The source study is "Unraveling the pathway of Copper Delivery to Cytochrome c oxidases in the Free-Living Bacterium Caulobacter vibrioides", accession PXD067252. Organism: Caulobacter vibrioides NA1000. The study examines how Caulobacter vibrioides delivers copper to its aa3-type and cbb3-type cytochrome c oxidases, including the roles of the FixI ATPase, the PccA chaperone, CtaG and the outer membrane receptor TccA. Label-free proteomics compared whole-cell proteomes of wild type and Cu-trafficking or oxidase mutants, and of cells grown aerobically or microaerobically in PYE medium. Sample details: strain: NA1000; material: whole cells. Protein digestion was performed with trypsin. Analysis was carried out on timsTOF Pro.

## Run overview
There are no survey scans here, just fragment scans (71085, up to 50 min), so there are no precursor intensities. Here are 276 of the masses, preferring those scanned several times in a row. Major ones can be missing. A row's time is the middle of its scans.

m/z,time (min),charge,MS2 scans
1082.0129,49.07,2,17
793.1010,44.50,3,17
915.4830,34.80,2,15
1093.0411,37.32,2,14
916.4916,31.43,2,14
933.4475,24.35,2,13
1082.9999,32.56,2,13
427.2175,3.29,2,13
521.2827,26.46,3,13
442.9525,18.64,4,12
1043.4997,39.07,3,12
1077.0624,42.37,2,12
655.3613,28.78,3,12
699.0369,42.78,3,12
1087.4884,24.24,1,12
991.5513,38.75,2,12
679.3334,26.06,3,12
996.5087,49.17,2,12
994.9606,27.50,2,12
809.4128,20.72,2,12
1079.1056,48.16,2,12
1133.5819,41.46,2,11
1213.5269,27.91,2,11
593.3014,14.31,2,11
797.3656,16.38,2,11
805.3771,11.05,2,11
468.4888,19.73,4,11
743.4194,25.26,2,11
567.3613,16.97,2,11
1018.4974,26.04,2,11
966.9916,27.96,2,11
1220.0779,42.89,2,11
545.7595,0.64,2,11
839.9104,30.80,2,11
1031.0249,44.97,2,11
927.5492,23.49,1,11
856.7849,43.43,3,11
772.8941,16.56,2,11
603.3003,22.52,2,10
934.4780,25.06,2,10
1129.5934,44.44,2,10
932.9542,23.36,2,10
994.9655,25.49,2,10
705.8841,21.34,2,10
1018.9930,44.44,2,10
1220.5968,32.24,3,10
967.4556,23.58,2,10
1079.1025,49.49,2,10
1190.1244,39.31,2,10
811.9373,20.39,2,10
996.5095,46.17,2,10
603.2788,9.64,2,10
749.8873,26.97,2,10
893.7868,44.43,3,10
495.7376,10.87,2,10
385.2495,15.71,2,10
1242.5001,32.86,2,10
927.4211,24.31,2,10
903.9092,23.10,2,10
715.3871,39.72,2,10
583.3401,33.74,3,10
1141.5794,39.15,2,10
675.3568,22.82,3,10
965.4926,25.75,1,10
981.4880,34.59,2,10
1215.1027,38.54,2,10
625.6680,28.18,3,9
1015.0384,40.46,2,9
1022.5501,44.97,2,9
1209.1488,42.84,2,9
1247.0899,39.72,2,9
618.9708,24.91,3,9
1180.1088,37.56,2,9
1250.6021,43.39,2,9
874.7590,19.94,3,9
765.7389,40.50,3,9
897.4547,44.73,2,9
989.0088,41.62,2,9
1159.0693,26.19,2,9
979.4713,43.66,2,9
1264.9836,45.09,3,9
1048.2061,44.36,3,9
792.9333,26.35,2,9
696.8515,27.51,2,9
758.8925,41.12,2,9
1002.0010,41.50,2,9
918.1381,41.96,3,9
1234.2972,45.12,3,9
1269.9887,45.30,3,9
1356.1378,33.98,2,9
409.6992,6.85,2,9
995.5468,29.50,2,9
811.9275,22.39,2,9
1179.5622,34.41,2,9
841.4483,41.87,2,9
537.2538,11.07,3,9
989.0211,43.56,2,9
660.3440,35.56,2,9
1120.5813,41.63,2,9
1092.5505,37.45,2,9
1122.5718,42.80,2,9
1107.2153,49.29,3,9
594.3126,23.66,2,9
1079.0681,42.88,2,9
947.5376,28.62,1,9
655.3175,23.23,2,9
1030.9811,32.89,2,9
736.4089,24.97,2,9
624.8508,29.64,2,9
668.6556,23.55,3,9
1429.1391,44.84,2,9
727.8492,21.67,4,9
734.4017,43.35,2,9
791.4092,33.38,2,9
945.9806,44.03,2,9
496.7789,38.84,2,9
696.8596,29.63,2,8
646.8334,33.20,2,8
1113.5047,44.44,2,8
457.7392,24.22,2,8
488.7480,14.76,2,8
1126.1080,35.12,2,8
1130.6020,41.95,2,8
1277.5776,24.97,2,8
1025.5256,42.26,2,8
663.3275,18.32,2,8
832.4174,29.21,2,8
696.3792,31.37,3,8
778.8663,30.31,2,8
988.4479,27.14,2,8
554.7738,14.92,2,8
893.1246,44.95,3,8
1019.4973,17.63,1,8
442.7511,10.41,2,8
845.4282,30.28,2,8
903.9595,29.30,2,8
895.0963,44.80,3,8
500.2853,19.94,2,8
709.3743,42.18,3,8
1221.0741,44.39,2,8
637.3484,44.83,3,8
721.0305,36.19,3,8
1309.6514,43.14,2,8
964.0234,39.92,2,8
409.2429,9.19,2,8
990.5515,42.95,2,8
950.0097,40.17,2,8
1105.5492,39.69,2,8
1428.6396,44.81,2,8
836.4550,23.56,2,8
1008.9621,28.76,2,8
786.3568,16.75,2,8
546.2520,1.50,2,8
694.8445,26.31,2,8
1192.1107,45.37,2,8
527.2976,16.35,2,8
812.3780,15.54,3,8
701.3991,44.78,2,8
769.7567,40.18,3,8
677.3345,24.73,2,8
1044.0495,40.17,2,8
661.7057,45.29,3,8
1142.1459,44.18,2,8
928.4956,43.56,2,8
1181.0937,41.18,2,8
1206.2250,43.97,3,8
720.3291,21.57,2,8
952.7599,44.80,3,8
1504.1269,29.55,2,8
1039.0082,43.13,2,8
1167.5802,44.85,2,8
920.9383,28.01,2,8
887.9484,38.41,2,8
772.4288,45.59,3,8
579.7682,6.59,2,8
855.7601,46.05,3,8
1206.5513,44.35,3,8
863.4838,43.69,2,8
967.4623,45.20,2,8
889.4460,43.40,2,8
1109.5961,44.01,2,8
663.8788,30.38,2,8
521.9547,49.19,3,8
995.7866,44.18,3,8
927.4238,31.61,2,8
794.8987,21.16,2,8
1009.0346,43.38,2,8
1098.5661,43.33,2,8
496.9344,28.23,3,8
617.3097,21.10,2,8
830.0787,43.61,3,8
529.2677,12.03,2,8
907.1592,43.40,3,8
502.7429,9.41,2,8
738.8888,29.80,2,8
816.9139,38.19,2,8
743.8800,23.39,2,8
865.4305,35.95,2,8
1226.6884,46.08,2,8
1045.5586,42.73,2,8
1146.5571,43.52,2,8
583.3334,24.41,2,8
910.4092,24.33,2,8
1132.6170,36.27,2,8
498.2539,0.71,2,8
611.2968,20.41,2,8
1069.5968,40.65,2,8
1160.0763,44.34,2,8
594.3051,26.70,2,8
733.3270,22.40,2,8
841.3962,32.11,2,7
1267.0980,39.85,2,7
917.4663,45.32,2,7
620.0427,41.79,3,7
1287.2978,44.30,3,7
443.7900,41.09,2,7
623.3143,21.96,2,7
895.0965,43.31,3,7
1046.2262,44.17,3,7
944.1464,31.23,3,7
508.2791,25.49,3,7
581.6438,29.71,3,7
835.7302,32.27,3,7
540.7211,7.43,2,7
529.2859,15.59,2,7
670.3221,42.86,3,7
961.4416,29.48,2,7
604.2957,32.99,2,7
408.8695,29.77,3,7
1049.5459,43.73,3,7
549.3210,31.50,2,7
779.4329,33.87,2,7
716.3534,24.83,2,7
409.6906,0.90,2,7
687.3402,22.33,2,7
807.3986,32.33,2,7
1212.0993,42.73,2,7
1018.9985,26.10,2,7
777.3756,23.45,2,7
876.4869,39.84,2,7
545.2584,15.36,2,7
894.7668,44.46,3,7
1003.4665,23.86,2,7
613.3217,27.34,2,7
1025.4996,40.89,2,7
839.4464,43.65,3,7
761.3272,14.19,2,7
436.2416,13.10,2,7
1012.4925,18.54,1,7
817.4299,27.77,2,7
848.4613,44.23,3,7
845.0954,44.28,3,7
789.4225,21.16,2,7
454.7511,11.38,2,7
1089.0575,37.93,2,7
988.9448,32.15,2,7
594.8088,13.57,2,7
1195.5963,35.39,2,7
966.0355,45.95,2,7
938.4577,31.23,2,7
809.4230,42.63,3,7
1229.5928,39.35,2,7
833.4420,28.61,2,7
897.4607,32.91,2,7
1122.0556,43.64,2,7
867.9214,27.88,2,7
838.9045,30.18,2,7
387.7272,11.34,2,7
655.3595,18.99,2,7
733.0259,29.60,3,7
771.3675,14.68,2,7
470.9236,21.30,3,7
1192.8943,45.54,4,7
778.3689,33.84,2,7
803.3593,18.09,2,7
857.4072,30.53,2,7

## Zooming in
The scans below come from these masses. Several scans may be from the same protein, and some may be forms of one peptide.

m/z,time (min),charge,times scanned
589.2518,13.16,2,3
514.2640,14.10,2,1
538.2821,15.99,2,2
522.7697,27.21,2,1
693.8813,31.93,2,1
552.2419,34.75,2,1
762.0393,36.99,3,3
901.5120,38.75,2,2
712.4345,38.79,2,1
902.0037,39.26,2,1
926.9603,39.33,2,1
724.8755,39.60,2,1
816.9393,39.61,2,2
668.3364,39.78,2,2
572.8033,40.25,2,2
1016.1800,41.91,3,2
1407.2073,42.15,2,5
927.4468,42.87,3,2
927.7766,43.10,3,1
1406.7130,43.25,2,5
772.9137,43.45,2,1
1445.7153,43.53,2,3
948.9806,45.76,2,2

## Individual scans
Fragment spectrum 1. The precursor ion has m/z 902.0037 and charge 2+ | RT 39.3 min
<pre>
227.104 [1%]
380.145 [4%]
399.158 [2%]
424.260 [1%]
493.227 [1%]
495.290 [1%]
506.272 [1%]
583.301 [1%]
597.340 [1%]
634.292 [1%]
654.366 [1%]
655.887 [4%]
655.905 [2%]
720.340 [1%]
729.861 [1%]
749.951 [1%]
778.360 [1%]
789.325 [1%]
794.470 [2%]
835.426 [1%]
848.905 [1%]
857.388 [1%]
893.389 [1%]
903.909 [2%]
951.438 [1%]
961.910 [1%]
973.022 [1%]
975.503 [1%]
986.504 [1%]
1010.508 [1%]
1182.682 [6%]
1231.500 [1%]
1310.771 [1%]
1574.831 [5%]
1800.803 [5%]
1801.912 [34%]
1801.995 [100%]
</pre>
Peak labels:
m/z 380.145: b3
m/z 493.227: b4
m/z 655.887: y12 2+
m/z 1182.682: y11
m/z 1310.771: y12
Ranking: {"SQ[+0.9840]YIKPDLVNVVTLGR": "55%"}
Protein: Glycosyltransferase (CCNA_00466, A0A0H3C5G9), if the peptide is right

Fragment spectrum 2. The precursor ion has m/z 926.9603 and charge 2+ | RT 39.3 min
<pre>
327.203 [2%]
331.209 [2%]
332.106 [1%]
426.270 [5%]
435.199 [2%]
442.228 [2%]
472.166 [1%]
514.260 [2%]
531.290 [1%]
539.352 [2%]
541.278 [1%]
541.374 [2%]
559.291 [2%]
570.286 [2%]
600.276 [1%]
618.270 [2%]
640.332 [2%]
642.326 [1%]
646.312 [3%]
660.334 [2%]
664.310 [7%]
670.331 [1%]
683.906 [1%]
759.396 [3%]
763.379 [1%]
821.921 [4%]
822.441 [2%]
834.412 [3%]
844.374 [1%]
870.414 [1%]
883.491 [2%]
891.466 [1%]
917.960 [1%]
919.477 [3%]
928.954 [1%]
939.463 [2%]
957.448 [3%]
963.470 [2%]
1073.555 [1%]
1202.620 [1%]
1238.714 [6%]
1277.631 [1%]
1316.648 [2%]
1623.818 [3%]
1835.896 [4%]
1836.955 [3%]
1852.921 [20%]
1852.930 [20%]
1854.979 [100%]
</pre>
Peak labels:
m/z 435.199: y3
m/z 559.291: b6-H2O
m/z 660.334: b7-H2O
m/z 664.310: y5
m/z 763.379: y6
m/z 834.412: y7
m/z 891.466: b9
m/z 917.960: precursor-H2O 2+
m/z 1852.930: precursor
Ranking: {"SFGATLTNVQAVTQEMR": "90%"}
Protein: ABC membrane transporter, periplasmic component (CCNA_02405, A0A0H3C9P7)

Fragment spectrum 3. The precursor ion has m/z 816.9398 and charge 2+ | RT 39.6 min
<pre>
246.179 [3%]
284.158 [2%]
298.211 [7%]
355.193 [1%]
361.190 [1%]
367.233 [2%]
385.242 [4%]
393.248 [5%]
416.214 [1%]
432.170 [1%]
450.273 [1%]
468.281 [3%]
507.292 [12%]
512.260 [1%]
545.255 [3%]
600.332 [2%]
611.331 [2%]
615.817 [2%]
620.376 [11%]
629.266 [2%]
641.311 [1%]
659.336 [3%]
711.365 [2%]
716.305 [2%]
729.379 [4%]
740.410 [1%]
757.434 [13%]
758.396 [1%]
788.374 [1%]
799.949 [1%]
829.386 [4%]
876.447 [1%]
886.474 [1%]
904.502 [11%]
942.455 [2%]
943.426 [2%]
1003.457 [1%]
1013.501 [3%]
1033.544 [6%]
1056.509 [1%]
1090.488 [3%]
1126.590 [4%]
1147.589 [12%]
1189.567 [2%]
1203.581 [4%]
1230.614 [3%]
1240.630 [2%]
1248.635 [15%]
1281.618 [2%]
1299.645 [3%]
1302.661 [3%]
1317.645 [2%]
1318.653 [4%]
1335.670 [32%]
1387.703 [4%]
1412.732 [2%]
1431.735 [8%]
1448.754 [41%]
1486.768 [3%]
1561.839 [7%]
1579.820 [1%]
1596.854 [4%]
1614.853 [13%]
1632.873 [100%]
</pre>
Peak labels:
m/z 246.179: y2
m/z 298.211: b3
m/z 367.233: b4-H2O
m/z 385.242: b4
m/z 393.248: y3
m/z 416.214: internal LSTN
m/z 432.170: internal STNE
m/z 468.281: b5-H2O
m/z 507.292: y4
m/z 512.260: internal FHLN
m/z 600.332: b6
m/z 615.817: y10-H2O 2+
m/z 620.376: y5
m/z 659.336: y11-H2O 2+
m/z 711.365: b7-H2O
m/z 729.379: b7
m/z 740.410: y6-NH3
m/z 757.434: y6
m/z 876.447: b8
m/z 904.502: y7
m/z 1013.501: b9
m/z 1033.544: y8
m/z 1126.590: b10
m/z 1147.589: y9
m/z 1230.614: y10-H2O
m/z 1240.630: b11
m/z 1248.635: y10
m/z 1317.645: y11-H2O
m/z 1318.653: y11-NH3
m/z 1335.670: y11
m/z 1387.703: b12
m/z 1431.735: y12-NH3
m/z 1448.754: y12
m/z 1486.768: b13
m/z 1561.839: y13
m/z 1632.873: precursor
Ranking: {"AILSTNEFHLNFVK": "99%"}
Protein: Glycosyltransferase (CCNA_00466, A0A0H3C5G9)

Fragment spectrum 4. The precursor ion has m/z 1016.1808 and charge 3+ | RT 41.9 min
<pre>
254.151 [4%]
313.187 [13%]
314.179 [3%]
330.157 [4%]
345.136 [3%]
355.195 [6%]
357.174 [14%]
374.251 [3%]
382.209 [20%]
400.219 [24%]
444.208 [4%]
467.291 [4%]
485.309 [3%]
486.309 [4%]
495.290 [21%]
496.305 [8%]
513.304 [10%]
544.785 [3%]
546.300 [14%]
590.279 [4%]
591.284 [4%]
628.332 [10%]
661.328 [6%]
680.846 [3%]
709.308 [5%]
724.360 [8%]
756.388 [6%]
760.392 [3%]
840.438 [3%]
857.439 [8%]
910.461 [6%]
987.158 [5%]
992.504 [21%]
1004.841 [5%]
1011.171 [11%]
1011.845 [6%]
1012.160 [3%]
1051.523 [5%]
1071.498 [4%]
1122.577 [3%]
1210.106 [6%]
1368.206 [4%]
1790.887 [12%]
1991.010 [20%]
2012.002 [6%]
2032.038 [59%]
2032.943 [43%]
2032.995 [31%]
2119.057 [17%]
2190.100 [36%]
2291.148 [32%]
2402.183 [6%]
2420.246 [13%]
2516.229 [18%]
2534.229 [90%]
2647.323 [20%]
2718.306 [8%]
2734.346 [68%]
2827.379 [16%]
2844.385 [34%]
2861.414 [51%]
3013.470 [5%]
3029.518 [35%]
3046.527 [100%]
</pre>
Peak labels:
m/z 313.187: b3
m/z 357.174: internal IDQ
m/z 374.251: y3
m/z 382.209: b4-H2O
m/z 400.219: b4
m/z 444.208: internal QSID
m/z 485.309: a5
m/z 495.290: b5-H2O
m/z 513.304: b5
m/z 544.785: y10 2+
m/z 546.300: y5
m/z 628.332: b6
m/z 661.328: y6
m/z 680.846: y13 2+
m/z 724.360: y14 2+
m/z 756.388: b7
m/z 760.392: y7
m/z 857.439: b8
m/z 910.461: b9-H2O
m/z 992.504: y28 3+
m/z 1051.523: y20-NH3 2+
m/z 1210.106: y23 2+
m/z 1790.887: y17
m/z 1991.010: y19
m/z 2119.057: y20
m/z 2190.100: y21
m/z 2291.148: y22
m/z 2402.183: y23-NH3
m/z 2516.229: y24-H2O
m/z 2534.229: y24
m/z 2647.323: y25
m/z 2734.346: y26
m/z 2844.385: y27-H2O
m/z 3046.527: precursor
Ranking: {"ALQSIDQTAQSITELSNSANTLVDGDAKR": "99%"}
Protein: ABC membrane transporter, periplasmic component (CCNA_02405, A0A0H3C9P7)

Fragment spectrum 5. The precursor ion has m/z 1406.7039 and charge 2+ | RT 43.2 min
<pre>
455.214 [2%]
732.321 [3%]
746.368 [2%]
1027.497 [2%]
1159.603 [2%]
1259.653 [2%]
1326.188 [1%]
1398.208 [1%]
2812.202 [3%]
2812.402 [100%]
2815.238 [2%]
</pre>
Peak labels:
m/z 732.321: b6
m/z 1027.497: b9-H2O
m/z 1259.653: b11
m/z 1398.208: precursor-NH3 2+
m/z 2812.402: precursor
Ranking: {"YNPDIEITVITPAQVDQAVNGGAGVDR": "60%"}
Protein: Glycosyltransferase (CCNA_00466, A0A0H3C5G9), if the peptide is right

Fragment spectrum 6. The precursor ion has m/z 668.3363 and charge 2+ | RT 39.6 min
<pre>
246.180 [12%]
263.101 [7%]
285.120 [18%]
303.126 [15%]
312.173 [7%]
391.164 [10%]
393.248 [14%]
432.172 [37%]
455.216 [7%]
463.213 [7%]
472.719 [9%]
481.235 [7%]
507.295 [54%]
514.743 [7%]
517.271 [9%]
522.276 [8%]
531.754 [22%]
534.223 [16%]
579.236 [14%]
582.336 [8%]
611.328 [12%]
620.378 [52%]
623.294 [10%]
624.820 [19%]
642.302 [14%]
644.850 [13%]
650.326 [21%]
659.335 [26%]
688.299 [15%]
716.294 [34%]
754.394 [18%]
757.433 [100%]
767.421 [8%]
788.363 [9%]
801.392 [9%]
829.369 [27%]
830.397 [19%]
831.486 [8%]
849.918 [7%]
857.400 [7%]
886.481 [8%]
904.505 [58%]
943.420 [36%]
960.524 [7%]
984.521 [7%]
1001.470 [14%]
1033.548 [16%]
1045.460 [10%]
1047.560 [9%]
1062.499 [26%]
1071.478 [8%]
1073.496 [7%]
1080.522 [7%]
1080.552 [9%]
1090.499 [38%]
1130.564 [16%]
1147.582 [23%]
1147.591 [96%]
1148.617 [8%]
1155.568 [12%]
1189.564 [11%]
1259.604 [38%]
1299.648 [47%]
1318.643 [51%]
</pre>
Relative to scan 3, the neutral mass is about 297.21 Da lighter. Shared peaks include scan 3's y2, y3, y4, y5, y6, y7, y8 and y9. Moved by the same mass: that scan's b6 to 303.126 (b3 here), b7 to 432.172 (b4 here), b8 to 579.236 (b5 here), b9 to 716.294 (b6 here), b10 to 829.369 (b7 here).
Peak labels:
m/z 246.180: y2
m/z 285.120: b3-H2O
m/z 303.126: b3
m/z 393.248: y3
m/z 432.172: b4
m/z 463.213: b8-H2O 2+
m/z 507.295: y4
m/z 517.271: y8 2+
m/z 579.236: b5
m/z 620.378: y5
m/z 624.820: y10 2+
m/z 659.335: precursor-H2O 2+
m/z 688.299: a6
m/z 716.294: b6
m/z 757.433: y6
m/z 801.392: a7
m/z 829.369: b7
m/z 904.505: y7
m/z 943.420: b8
m/z 1033.548: y8
m/z 1062.499: a9
m/z 1090.499: b9
m/z 1130.564: y9-NH3
m/z 1147.591: y9
m/z 1189.564: b10
Ranking: {"STNEFHLNFVK": "99%"}
Protein: Glycosyltransferase (CCNA_00466, A0A0H3C5G9)

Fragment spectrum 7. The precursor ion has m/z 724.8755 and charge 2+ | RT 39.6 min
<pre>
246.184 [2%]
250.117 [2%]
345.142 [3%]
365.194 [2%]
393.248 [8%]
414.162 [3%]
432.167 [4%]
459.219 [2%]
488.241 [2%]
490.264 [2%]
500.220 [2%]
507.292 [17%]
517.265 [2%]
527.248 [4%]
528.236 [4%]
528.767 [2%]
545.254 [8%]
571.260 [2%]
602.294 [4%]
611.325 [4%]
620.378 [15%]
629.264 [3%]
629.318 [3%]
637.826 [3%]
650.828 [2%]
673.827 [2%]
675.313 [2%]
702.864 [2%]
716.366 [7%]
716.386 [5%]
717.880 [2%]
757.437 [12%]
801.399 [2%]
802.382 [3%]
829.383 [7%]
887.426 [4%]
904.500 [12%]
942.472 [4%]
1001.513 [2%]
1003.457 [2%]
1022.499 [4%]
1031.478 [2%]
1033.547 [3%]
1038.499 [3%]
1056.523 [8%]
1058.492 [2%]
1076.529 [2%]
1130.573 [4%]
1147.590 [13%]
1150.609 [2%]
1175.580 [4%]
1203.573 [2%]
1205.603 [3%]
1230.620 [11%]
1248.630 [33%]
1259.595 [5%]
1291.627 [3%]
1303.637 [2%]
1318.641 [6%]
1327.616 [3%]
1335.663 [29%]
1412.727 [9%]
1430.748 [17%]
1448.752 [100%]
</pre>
Against scan 6, this peptide measures about 113.08 Da heavier. Shared peaks include that scan's y2, y3, y4, y5, y6, y7, y8 and y9. Shifted by that mass: scan 6's b4 to 545.254 (b5 here), b6 to 829.383 (b7 here), b9 to 1203.573 (b10 here).
Peak labels:
m/z 246.184: y2
m/z 345.142: internal TNE
m/z 365.194: internal HLN
m/z 393.248: y3
m/z 490.264: y4-NH3
m/z 507.292: y4
m/z 517.265: a5
m/z 527.248: b5-H2O
m/z 528.236: b5-NH3
m/z 528.767: b9 2+
m/z 545.254: b5
m/z 602.294: b10 2+
m/z 620.378: y5
m/z 716.366: precursor-NH3 2+
m/z 757.437: y6
m/z 829.383: b7
m/z 904.500: y7
m/z 942.472: b8
m/z 1033.547: y8
m/z 1038.499: b9-H2O
m/z 1056.523: b9
m/z 1130.573: y9-NH3
m/z 1147.590: y9
m/z 1175.580: a10
m/z 1203.573: b10
m/z 1230.620: y10-H2O
m/z 1248.630: y10
m/z 1318.641: y11-NH3
m/z 1335.663: y11
m/z 1448.752: precursor
Ranking: {"LSTNEFHLNFVK": "99%"}
Protein: Glycosyltransferase (CCNA_00466, A0A0H3C5G9)

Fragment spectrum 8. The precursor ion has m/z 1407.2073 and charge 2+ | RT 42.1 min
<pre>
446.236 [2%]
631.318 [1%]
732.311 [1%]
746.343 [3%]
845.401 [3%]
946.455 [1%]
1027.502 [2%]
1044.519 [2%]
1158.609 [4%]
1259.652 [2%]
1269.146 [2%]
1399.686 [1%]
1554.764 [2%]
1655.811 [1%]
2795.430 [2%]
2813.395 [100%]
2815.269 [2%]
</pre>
Peak labels:
m/z 446.236: y4
m/z 631.318: y7
m/z 732.311: b6
m/z 746.343: y8
m/z 845.401: b7
m/z 946.455: b8
m/z 1027.502: b9-H2O
m/z 1044.519: y11
m/z 1158.609: b10
m/z 1259.652: b11
m/z 1554.764: y16
m/z 1655.811: y17
m/z 2813.395: precursor
Ranking: {"YNPDIEITVITPAQVDQAVN[+0.9840]GGAGVDR": "90%"}
Protein: Glycosyltransferase (CCNA_00466, A0A0H3C5G9)

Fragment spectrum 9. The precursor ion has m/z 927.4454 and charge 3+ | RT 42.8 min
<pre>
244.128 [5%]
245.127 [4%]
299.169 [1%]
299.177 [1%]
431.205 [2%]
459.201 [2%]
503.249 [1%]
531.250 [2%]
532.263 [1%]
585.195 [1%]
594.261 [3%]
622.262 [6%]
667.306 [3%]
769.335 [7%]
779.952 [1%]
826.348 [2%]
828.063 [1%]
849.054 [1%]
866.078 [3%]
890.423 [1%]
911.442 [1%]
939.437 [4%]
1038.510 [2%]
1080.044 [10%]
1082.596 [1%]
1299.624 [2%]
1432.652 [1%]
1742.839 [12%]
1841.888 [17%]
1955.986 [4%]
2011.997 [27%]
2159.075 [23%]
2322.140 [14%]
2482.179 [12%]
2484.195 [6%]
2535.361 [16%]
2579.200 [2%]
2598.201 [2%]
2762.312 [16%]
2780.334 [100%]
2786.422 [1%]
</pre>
Peak labels:
m/z 299.169: b3
m/z 431.205: a4
m/z 459.201: b4
m/z 622.262: b5
m/z 667.306: y12 2+
m/z 769.335: b6
m/z 826.348: b7
m/z 828.063: y22 3+
m/z 866.078: y23 3+
m/z 911.442: a8
m/z 939.437: b8
m/z 1038.510: b9
m/z 1080.044: y20 2+
m/z 1432.652: y13
m/z 1742.839: y16
m/z 1841.888: y17
m/z 2011.997: y19
m/z 2159.075: y20
m/z 2322.140: y21
m/z 2482.179: y22
m/z 2579.200: y23-NH3
m/z 2780.334: precursor
Ranking: {"LANC[+57.0215]YFGIVPNVVRDELDQNGDGSK": "90%"}
Protein: Glycosyltransferase (CCNA_00466, A0A0H3C5G9)

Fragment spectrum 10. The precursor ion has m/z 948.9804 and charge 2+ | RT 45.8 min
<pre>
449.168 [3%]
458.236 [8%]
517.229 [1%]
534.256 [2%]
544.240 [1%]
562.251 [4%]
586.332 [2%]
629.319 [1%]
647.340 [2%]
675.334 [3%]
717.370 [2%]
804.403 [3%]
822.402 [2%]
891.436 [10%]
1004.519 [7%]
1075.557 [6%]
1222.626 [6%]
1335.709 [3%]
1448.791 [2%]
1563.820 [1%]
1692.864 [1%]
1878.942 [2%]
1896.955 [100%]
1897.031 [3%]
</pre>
Peak labels:
m/z 449.168: b4
m/z 458.236: y4
m/z 534.256: a5
m/z 544.240: b5-H2O
m/z 562.251: b5
m/z 586.332: y5
m/z 647.340: a6
m/z 675.334: b6
m/z 717.370: y6
m/z 804.403: y7
m/z 822.402: b7
m/z 891.436: y8
m/z 1004.519: y9
m/z 1075.557: y10
m/z 1222.626: y11
m/z 1335.709: y12
m/z 1448.791: y13
m/z 1563.820: y14
m/z 1692.864: y15
m/z 1896.955: precursor
Ranking: {"GFEDLLFALSSMKPADR": "99%"}
Protein: Glycosyltransferase (CCNA_00466, A0A0H3C5G9)

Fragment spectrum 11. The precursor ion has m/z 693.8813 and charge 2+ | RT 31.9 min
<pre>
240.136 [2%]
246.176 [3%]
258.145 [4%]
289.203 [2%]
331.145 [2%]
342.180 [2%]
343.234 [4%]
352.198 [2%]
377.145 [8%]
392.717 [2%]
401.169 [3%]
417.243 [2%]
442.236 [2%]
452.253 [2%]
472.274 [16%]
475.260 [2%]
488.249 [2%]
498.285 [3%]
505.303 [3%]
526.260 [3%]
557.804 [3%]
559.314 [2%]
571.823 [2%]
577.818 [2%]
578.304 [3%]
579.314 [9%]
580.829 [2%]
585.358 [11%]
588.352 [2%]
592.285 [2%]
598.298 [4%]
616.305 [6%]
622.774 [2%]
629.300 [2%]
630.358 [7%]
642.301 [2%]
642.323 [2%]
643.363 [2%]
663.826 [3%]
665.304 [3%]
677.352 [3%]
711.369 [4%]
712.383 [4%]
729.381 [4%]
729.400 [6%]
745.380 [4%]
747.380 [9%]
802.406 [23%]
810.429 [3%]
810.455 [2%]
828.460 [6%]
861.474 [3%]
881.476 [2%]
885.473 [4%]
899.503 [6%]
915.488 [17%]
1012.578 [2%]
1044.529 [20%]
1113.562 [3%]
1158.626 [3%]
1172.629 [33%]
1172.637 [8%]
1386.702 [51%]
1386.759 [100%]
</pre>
Peak labels:
m/z 343.234: b3
m/z 417.243: y3
m/z 472.274: b4
m/z 559.314: y5
m/z 577.818: y11-H2O 2+
m/z 578.304: y11-NH3 2+
m/z 585.358: b5
m/z 630.358: y6
m/z 643.363: y12 2+
m/z 745.380: y7
m/z 802.406: y8
m/z 810.429: b8-H2O
m/z 828.460: b8
m/z 881.476: b9-H2O
m/z 915.488: y9
m/z 1044.529: y10
m/z 1172.629: y11
m/z 1386.759: precursor
Ranking: {"TLKELGDAAAELR": "99%"}
Protein: ABC membrane transporter, periplasmic component (CCNA_02405, A0A0H3C9P7)

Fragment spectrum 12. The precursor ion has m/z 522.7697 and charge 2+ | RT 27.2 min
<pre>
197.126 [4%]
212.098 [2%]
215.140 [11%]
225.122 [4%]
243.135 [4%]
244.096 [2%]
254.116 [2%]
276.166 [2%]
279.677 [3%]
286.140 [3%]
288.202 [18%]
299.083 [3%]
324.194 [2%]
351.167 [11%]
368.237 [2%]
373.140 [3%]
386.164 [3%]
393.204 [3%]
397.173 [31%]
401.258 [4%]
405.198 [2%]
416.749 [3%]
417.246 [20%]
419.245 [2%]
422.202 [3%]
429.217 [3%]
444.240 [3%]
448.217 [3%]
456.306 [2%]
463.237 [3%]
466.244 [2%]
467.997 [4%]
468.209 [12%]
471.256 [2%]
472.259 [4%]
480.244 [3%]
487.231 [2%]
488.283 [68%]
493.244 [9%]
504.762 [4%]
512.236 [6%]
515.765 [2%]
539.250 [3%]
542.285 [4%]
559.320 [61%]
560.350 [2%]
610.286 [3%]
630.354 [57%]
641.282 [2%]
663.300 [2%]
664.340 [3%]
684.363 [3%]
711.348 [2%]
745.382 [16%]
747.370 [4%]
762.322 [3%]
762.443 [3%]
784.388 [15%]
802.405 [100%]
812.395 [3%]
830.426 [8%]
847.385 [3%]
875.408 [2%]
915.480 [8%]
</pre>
Relative to scan 11, this peptide measures about 342.22 Da lighter. Recurring here: scan 11's y3, y5, y6, y7, y8 and y9. Shifted by that mass: scan 11's b5 to 243.135 (b2 here).
Peak labels:
m/z 215.140: a2
m/z 225.122: b2-H2O
m/z 243.135: b2
m/z 286.140: internal LGD
m/z 288.202: y2
m/z 397.173: b4-H2O
m/z 417.246: y3
m/z 468.209: b5-H2O
m/z 471.256: y4-NH3
m/z 488.283: y4
m/z 539.250: b6-H2O
m/z 542.285: y5-NH3
m/z 559.320: y5
m/z 610.286: b7-H2O
m/z 630.354: y6
m/z 745.382: y7
m/z 784.388: y8-H2O
m/z 802.405: y8
m/z 915.480: y9
Ranking: {"ELGDAAAELR": "99%"}
Protein: ABC membrane transporter, periplasmic component (CCNA_02405, A0A0H3C9P7)

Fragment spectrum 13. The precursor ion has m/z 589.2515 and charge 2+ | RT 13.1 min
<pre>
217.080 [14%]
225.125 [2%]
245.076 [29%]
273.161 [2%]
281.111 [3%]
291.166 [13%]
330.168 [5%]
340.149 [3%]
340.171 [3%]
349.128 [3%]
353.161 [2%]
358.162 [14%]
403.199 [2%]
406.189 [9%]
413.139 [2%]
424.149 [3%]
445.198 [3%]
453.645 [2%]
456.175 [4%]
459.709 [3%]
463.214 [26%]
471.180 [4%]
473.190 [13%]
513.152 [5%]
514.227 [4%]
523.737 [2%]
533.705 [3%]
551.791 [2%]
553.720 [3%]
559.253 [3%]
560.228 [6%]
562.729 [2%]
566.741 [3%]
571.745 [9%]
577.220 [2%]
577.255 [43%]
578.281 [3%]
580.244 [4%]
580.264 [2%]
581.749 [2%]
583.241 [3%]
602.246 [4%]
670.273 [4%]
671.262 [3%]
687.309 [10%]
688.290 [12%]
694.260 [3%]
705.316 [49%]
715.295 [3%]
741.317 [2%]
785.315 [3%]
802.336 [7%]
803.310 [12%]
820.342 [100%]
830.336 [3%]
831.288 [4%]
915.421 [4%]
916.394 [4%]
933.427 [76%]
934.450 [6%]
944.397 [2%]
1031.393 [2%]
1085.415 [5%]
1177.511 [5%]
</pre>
Peak labels:
m/z 217.080: a2
m/z 245.076: b2
m/z 273.161: y3-H2O
m/z 291.166: y3
m/z 330.168: a3
m/z 340.149: b3-H2O
m/z 353.161: y7 2+
m/z 358.162: b3
m/z 406.189: y4
m/z 445.198: y5-H2O
m/z 463.214: y5
m/z 473.190: b4
m/z 559.253: y6-H2O
m/z 560.228: y6-NH3
m/z 577.255: y6
m/z 580.244: precursor-H2O 2+
m/z 583.241: b5-H2O
m/z 687.309: y7-H2O
m/z 688.290: y7-NH3
m/z 705.316: y7
m/z 715.295: b6
m/z 802.336: y8-H2O
m/z 803.310: y8-NH3
m/z 820.342: y8
m/z 915.421: y9-H2O
m/z 916.394: y9-NH3
m/z 933.427: y9
m/z 1031.393: b10
Ranking: {"DELDQNGDGSK": "99%"}
Protein: Glycosyltransferase (CCNA_00466, A0A0H3C5G9)

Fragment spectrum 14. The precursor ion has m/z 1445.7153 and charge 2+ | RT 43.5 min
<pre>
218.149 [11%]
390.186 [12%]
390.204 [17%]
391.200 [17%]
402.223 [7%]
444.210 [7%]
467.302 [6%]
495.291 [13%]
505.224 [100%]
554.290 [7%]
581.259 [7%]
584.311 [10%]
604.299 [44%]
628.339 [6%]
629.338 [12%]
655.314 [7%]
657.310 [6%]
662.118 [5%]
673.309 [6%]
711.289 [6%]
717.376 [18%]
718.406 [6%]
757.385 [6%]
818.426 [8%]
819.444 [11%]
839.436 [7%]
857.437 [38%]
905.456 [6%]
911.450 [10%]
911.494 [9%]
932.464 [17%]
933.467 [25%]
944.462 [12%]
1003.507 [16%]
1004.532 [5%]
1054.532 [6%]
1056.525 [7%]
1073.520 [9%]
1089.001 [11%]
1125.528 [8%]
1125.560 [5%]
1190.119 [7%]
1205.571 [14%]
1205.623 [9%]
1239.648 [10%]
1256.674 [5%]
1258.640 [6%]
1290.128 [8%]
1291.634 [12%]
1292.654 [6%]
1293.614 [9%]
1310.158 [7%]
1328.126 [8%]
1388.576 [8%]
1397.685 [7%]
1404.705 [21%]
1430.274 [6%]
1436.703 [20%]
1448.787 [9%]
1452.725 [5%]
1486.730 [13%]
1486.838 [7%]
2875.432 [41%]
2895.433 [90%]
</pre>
Relative to scan 4, this peptide measures about 156.10 Da lighter. Shared peaks include scan 4's b6 and b8. Shifted by that mass: scan 4's y3 to 218.149 (y2 here), y5 to 390.204 (y4 here), y6 to 505.224 (y5 here), y7 to 604.299 (y6 here).
Peak labels:
m/z 218.149: y2
m/z 390.204: y4
m/z 444.210: internal QSID
m/z 495.291: b5-H2O
m/z 505.224: y5
m/z 604.299: y6
m/z 628.339: b6
m/z 717.376: y7
m/z 818.426: y8
m/z 839.436: b8-H2O
m/z 857.437: b8
m/z 911.450: b9-NH3
m/z 932.464: y9
m/z 1003.507: y10
m/z 1056.525: b10
m/z 1073.520: y11-NH3
m/z 1125.560: b11-H2O
m/z 1291.634: y13
m/z 1404.705: y14
m/z 1436.703: precursor-H2O 2+
m/z 1486.730: b14
Ranking: {"ALQSIDQTAQSITELSNSANTLVDGDAK": "90%"}
Protein: ABC membrane transporter, periplasmic component (CCNA_02405, A0A0H3C9P7)

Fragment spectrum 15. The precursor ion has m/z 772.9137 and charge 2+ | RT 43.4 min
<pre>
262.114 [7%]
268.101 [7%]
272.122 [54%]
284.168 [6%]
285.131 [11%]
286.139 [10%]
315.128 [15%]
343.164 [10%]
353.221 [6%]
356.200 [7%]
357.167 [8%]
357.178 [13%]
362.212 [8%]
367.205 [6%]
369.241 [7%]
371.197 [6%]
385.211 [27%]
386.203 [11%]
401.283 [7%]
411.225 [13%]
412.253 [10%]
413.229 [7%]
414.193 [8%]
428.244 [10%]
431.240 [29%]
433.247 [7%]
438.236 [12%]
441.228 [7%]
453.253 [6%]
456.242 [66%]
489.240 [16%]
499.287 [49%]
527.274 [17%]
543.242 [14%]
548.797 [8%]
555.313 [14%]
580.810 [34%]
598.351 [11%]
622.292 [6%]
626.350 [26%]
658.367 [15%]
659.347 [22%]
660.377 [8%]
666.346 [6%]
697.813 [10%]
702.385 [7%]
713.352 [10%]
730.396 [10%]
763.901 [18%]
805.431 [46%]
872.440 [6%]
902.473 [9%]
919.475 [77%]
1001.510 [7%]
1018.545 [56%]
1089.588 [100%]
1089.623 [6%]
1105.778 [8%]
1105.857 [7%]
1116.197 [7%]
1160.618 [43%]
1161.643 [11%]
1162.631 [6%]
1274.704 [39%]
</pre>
Peak labels:
m/z 272.122: b3
m/z 284.168: y2
m/z 367.205: b4-H2O
m/z 385.211: b4
m/z 413.229: y3-H2O
m/z 431.240: y3
m/z 438.236: b5-H2O
m/z 456.242: b5
m/z 489.240: internal NFNI
m/z 499.287: a6
m/z 527.274: b6
m/z 580.810: y10 2+
m/z 598.351: a7
m/z 626.350: b7
m/z 658.367: y5
m/z 763.901: precursor-H2O 2+
m/z 805.431: y6
m/z 919.475: y7
m/z 1001.510: b10
m/z 1018.545: y8
m/z 1089.588: y9
m/z 1160.618: y10
Ranking: {"DGVLAAVNFNIFHK": "99%"}
Protein: non-reducing end alpha-L-arabinofuranosidase (abfA, A0A0H3C6Q9)

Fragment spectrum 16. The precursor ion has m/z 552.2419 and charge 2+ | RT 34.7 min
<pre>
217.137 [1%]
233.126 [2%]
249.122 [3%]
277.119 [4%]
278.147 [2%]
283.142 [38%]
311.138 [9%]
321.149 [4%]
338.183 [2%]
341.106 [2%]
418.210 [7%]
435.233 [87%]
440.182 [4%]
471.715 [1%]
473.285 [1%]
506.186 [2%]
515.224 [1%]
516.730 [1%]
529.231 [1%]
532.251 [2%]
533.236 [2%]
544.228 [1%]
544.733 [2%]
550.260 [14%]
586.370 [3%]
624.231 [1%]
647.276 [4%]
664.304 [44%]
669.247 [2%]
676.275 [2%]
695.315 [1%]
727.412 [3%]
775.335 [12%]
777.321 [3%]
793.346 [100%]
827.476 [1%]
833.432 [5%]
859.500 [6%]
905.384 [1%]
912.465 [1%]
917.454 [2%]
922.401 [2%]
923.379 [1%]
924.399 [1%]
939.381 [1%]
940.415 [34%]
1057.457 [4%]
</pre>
Peak labels:
m/z 249.122: internal FE-CO
m/z 277.119: internal FE
m/z 283.142: a2
m/z 311.138: b2
m/z 338.183: y2
m/z 418.210: y3-NH3
m/z 435.233: y3
m/z 440.182: b3
m/z 506.186: internal FEND
m/z 532.251: y4-H2O
m/z 533.236: y4-NH3
m/z 550.260: y4
m/z 647.276: y5-NH3
m/z 664.304: y5
m/z 669.247: b5
m/z 775.335: y6-H2O
m/z 793.346: y6
m/z 922.401: y7-H2O
m/z 923.379: y7-NH3
m/z 940.415: y7
Ranking: {"YFENDPYR": "99%"}
Protein: Glycosyltransferase (CCNA_00466, A0A0H3C5G9)

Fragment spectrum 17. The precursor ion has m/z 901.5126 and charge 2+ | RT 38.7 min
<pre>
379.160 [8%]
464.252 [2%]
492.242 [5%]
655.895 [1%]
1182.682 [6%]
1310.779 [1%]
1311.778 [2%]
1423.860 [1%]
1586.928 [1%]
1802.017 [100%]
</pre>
Peak labels:
m/z 379.160: b3
m/z 464.252: b8-H2O 2+
m/z 492.242: b4
m/z 655.895: y12 2+
m/z 1182.682: y11
m/z 1310.779: y12
m/z 1423.860: y13
m/z 1586.928: y14
m/z 1802.017: precursor
Ranking: {"SQYIKPDLVNVVTLGR": "90%"}
Protein: Glycosyltransferase (CCNA_00466, A0A0H3C5G9)

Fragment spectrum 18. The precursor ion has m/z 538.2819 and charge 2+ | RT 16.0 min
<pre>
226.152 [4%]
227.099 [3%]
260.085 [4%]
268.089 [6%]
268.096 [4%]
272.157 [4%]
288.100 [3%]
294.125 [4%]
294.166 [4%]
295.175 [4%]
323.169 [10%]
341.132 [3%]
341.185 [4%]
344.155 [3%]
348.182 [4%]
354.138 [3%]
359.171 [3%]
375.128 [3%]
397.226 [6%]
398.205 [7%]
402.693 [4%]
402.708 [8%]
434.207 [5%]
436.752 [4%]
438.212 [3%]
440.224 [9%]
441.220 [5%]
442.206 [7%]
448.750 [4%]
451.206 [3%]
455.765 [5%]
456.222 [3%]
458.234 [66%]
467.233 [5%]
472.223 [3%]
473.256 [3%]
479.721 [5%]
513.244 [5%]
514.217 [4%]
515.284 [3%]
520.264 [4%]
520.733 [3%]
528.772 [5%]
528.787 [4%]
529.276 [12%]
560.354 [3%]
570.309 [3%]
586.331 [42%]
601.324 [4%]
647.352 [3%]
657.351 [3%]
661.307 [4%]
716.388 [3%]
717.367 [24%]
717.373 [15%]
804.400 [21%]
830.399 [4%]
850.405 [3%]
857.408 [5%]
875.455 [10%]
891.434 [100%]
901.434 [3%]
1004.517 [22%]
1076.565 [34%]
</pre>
Relative to scan 10, this peptide measures about 821.40 Da lighter. The peaks in common include scan 10's y4, y5, y6, y7, y8 and y9.
Peak labels:
m/z 226.152: internal KP
m/z 272.157: b3
m/z 341.185: b4-H2O
m/z 344.155: y3-NH3
m/z 402.708: y7 2+
m/z 434.207: internal SSMK
m/z 440.224: y4-H2O
m/z 458.234: y4
m/z 472.223: b5-H2O
m/z 529.276: precursor-H2O 2+
m/z 586.331: y5
m/z 717.373: y6
m/z 804.400: y7
m/z 891.434: y8
m/z 901.434: b9
m/z 1004.517: y9
Ranking: {"ALSSMKPADR": "99%"}
Protein: Glycosyltransferase (CCNA_00466, A0A0H3C5G9)

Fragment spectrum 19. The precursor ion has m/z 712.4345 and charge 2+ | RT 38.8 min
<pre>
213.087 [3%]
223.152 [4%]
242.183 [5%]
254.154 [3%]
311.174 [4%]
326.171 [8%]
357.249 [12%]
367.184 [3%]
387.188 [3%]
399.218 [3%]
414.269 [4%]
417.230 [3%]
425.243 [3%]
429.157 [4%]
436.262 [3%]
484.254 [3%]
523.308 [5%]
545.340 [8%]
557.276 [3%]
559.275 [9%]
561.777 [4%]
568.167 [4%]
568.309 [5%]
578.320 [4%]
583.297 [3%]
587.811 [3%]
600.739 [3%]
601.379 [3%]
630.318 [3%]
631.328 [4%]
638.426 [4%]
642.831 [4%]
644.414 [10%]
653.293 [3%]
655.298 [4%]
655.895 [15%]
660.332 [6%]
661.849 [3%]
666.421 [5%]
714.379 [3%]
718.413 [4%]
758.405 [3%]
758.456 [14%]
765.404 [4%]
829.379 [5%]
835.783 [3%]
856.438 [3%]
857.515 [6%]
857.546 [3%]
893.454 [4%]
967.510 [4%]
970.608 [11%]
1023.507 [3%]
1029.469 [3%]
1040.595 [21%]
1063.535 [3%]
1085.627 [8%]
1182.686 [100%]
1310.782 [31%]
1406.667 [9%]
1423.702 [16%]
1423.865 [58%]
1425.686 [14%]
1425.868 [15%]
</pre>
Compared with scan 17, this peptide measures about 378.16 Da lighter. The peaks in common include that scan's y11, y12 and y12 2+.
Peak labels:
m/z 213.087: internal PD
m/z 242.183: b2
m/z 326.171: internal PDL
m/z 425.243: internal PDLV
m/z 436.262: b4-H2O
m/z 545.340: y5
m/z 638.426: a6
m/z 644.414: y6
m/z 655.895: y12 2+
m/z 666.421: b6
m/z 758.456: y7
m/z 857.515: y8
m/z 970.608: y9
m/z 1085.627: y10
m/z 1182.686: y11
m/z 1310.782: y12
m/z 1423.865: precursor
Ranking: {"IKPDLVNVVTLGR": "99%"}
Protein: Glycosyltransferase (CCNA_00466, A0A0H3C5G9)

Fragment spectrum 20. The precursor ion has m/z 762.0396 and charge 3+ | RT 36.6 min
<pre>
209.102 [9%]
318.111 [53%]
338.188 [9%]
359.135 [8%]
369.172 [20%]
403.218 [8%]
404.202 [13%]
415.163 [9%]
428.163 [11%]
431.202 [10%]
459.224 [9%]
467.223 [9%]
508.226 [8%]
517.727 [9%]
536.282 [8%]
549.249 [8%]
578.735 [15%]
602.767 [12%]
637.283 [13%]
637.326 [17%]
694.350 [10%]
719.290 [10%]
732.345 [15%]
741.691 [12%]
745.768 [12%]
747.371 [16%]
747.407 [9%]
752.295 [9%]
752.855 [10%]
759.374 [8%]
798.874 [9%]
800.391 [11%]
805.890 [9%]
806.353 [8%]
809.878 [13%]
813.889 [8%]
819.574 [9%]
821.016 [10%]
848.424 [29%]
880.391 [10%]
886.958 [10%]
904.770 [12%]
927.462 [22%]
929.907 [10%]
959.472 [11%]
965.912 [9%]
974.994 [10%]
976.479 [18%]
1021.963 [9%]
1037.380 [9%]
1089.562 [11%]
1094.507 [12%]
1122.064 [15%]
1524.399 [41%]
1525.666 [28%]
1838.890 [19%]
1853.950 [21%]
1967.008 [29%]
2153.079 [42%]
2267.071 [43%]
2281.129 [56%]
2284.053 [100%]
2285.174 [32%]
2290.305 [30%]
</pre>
Peak labels:
m/z 318.111: b3
m/z 359.135: internal GDW
m/z 431.202: b4
m/z 536.282: y9-H2O 2+
m/z 747.371: y6
m/z 848.424: y7
m/z 927.462: y15 2+
m/z 959.472: y8-NH3
m/z 974.994: y16-H2O 2+
m/z 976.479: y8
m/z 1089.562: y9
m/z 1094.507: b9
m/z 1853.950: y15
m/z 1967.008: y16
m/z 2153.079: y18
Ranking: {"MDAISLHYYTIQTGDWNKK": "90%"}
Protein: non-reducing end alpha-L-arabinofuranosidase (abfA, A0A0H3C6Q9)

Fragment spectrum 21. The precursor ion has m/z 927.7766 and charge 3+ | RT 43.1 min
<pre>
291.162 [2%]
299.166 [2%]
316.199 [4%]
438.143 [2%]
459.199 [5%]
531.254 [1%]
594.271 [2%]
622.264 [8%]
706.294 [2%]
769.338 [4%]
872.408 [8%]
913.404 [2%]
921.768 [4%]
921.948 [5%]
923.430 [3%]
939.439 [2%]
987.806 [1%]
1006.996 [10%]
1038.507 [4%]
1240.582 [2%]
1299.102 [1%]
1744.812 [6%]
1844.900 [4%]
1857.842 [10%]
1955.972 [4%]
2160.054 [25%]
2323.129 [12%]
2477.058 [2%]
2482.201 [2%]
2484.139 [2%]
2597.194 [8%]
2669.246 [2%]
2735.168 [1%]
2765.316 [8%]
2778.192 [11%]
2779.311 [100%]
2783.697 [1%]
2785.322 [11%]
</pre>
Relative to scan 9, the neutral mass is about 0.99 Da heavier. Recurring here: scan 9's b3, b4, b5, b6, b8 and b9. Moved by the same mass: that scan's y20 to 2160.054, y21 to 2323.129.
Peak labels:
m/z 291.162: y3
m/z 299.166: b3
m/z 438.143: internal NC[+57.0215]Y
m/z 459.199: b4
m/z 594.271: a5
m/z 622.264: b5
m/z 706.294: y7
m/z 769.338: b6
m/z 872.408: y16 2+
m/z 921.768: precursor-H2O 3+
m/z 921.948: y17 2+
m/z 939.439: b8
m/z 1006.996: y19 2+
m/z 1038.507: b9
m/z 1299.102: y23 2+
m/z 1955.972: y18
m/z 2160.054: y20
m/z 2323.129: y21
m/z 2597.194: y23
Ranking: {"LANC[+57.0215]YFGIVPNVVRDELDQN[+0.9840]GDGSK": "75%", "LANC[+57.0215]YFGIVPNVVRDELDQ[+0.9840]NGDGSK": "10%"}
The site of the modification is ambiguous.
Protein: Glycosyltransferase (CCNA_00466, A0A0H3C5G9)

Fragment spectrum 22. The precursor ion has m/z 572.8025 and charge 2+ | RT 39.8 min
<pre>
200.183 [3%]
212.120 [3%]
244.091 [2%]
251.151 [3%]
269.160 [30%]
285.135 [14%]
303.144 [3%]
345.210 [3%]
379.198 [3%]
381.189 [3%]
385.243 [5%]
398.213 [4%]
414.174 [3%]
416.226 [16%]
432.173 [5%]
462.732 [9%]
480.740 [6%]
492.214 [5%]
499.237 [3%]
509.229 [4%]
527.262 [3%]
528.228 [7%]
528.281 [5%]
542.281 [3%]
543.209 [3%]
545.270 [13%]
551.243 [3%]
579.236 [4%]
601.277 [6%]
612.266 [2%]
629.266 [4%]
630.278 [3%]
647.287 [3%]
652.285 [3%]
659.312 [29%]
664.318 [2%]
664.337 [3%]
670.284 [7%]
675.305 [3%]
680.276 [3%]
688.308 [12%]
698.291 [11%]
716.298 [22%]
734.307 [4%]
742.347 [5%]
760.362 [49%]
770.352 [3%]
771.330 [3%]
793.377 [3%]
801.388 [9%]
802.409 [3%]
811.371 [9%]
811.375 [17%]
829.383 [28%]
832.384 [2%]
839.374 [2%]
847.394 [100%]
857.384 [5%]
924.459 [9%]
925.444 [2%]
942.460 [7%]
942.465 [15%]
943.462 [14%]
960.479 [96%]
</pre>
Relative to scan 3, the neutral mass is about 488.27 Da lighter. The peaks in common include scan 3's b4. Shifted by that mass: that scan's y6 to 269.160 (y2 here), y7 to 416.226 (y3 here), y8 to 545.270 (y4 here), y9 to 659.312 (y5 here), y10 to 760.362 (y6 here).
Peak labels:
m/z 244.091: internal NE
m/z 251.151: y2-H2O
m/z 269.160: y2
m/z 285.135: internal FH
m/z 385.243: b4
m/z 414.174: internal EFH
m/z 416.226: y3
m/z 432.173: internal STNE
m/z 480.740: y8 2+
m/z 527.262: y4-H2O
m/z 528.281: y9-H2O 2+
m/z 545.270: y4
m/z 659.312: y5
m/z 742.347: y6-H2O
m/z 760.362: y6
m/z 829.383: y7-H2O
m/z 847.394: y7
m/z 942.465: y8-H2O
m/z 943.462: y8-H2O isotope
m/z 960.479: y8
Ranking: {"AILSTNEFHL": "99%"}
Protein: Glycosyltransferase (CCNA_00466, A0A0H3C5G9)

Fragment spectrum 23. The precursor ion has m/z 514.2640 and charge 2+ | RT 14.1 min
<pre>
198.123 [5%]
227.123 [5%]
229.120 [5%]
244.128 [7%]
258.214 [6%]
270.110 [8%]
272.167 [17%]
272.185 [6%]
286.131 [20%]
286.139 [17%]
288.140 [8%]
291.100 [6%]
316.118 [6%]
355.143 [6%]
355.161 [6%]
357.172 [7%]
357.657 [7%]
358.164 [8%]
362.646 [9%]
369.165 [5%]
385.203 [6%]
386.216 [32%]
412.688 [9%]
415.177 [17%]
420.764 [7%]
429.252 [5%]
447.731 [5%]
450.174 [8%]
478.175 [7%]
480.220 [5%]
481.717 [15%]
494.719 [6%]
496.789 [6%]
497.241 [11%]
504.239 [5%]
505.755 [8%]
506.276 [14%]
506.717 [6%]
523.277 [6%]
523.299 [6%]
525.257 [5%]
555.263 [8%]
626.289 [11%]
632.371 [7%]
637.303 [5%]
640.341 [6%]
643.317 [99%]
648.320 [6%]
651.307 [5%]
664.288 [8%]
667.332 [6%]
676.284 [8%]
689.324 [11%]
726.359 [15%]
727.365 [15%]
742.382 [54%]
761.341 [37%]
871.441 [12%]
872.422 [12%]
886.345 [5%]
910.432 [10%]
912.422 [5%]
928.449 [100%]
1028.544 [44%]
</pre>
Peak labels:
m/z 229.120: internal EV
m/z 272.167: y2
m/z 286.139: b3
m/z 358.164: internal EVE
m/z 385.203: b4
m/z 386.216: y3
m/z 497.241: y4-NH3
m/z 505.755: precursor-NH3 2+
m/z 626.289: y5-NH3
m/z 643.317: y5
m/z 742.382: y6
m/z 871.441: y7
m/z 910.432: y8-H2O
m/z 928.449: y8
Ranking: {"VGEVEQNPR": "99%"}
Protein: ABC membrane transporter, periplasmic component (CCNA_02405, A0A0H3C9P7)

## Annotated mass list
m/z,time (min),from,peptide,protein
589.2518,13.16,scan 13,DELDQNGDGSK,Glycosyltransferase (A0A0H3C5G9)
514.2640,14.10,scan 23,VGEVEQNPR,"ABC membrane transporter, periplasmic component (A0A0H3C9P7)"
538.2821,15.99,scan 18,ALSSMKPADR,Glycosyltransferase (A0A0H3C5G9)
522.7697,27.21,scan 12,ELGDAAAELR,"ABC membrane transporter, periplasmic component (A0A0H3C9P7)"
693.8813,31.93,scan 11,TLKELGDAAAELR,"ABC membrane transporter, periplasmic component (A0A0H3C9P7)"
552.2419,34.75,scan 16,YFENDPYR,Glycosyltransferase (A0A0H3C5G9)
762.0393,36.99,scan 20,MDAISLHYYTIQTGDWNKK,abfA
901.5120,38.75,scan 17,SQYIKPDLVNVVTLGR,Glycosyltransferase (A0A0H3C5G9)
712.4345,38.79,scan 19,IKPDLVNVVTLGR,Glycosyltransferase (A0A0H3C5G9)
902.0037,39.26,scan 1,SQ[+0.9840]YIKPDLVNVVTLGR (uncertain),"Glycosyltransferase (A0A0H3C5G9), if the peptide is right"
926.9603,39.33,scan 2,SFGATLTNVQAVTQEMR,"ABC membrane transporter, periplasmic component (A0A0H3C9P7)"
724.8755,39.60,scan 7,LSTNEFHLNFVK,Glycosyltransferase (A0A0H3C5G9)
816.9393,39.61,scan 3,AILSTNEFHLNFVK,Glycosyltransferase (A0A0H3C5G9)
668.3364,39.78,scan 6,STNEFHLNFVK,Glycosyltransferase (A0A0H3C5G9)
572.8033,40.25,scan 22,AILSTNEFHL,Glycosyltransferase (A0A0H3C5G9)
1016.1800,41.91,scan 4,ALQSIDQTAQSITELSNSANTLVDGDAKR,"ABC membrane transporter, periplasmic component (A0A0H3C9P7)"
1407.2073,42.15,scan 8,YNPDIEITVITPAQVDQAVN[+0.9840]GGAGVDR,Glycosyltransferase (A0A0H3C5G9)
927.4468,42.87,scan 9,LANC[+57.0215]YFGIVPNVVRDELDQNGDGSK,Glycosyltransferase (A0A0H3C5G9)
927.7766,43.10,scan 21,LANC[+57.0215]YFGIVPNVVRDELDQN[+0.9840]GDGSK (site uncertain),Glycosyltransferase (A0A0H3C5G9)
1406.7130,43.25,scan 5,YNPDIEITVITPAQVDQAVNGGAGVDR (uncertain),"Glycosyltransferase (A0A0H3C5G9), if the peptide is right"
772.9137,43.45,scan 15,DGVLAAVNFNIFHK,abfA
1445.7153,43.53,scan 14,ALQSIDQTAQSITELSNSANTLVDGDAK,"ABC membrane transporter, periplasmic component (A0A0H3C9P7)"
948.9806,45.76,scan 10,GFEDLLFALSSMKPADR,Glycosyltransferase (A0A0H3C5G9)

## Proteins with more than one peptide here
- Scans 2, 4, 11, 12, 14 and 23: 6 peptides of ABC membrane transporter, periplasmic component (CCNA_02405, A0A0H3C9P7). These scans cover residues 174-190, 202-243 and 289-297 of its 312 residues.
- Scans 3, 6, 7, 8, 9, 10, 13, 16, 17, 18, 19, 21 and 22: 12 peptides of Glycosyltransferase (CCNA_00466, A0A0H3C5G9). These scans cover residues 31-57, 171-184, 187-235 and 245-261 of its 414 residues. Scans 1 and 5 may belong here too.
- Scans 15 and 20: 2 peptides of non-reducing end alpha-L-arabinofuranosidase (abfA, A0A0H3C6Q9). These scans cover residues 255-273 and 344-357 of its 516 residues.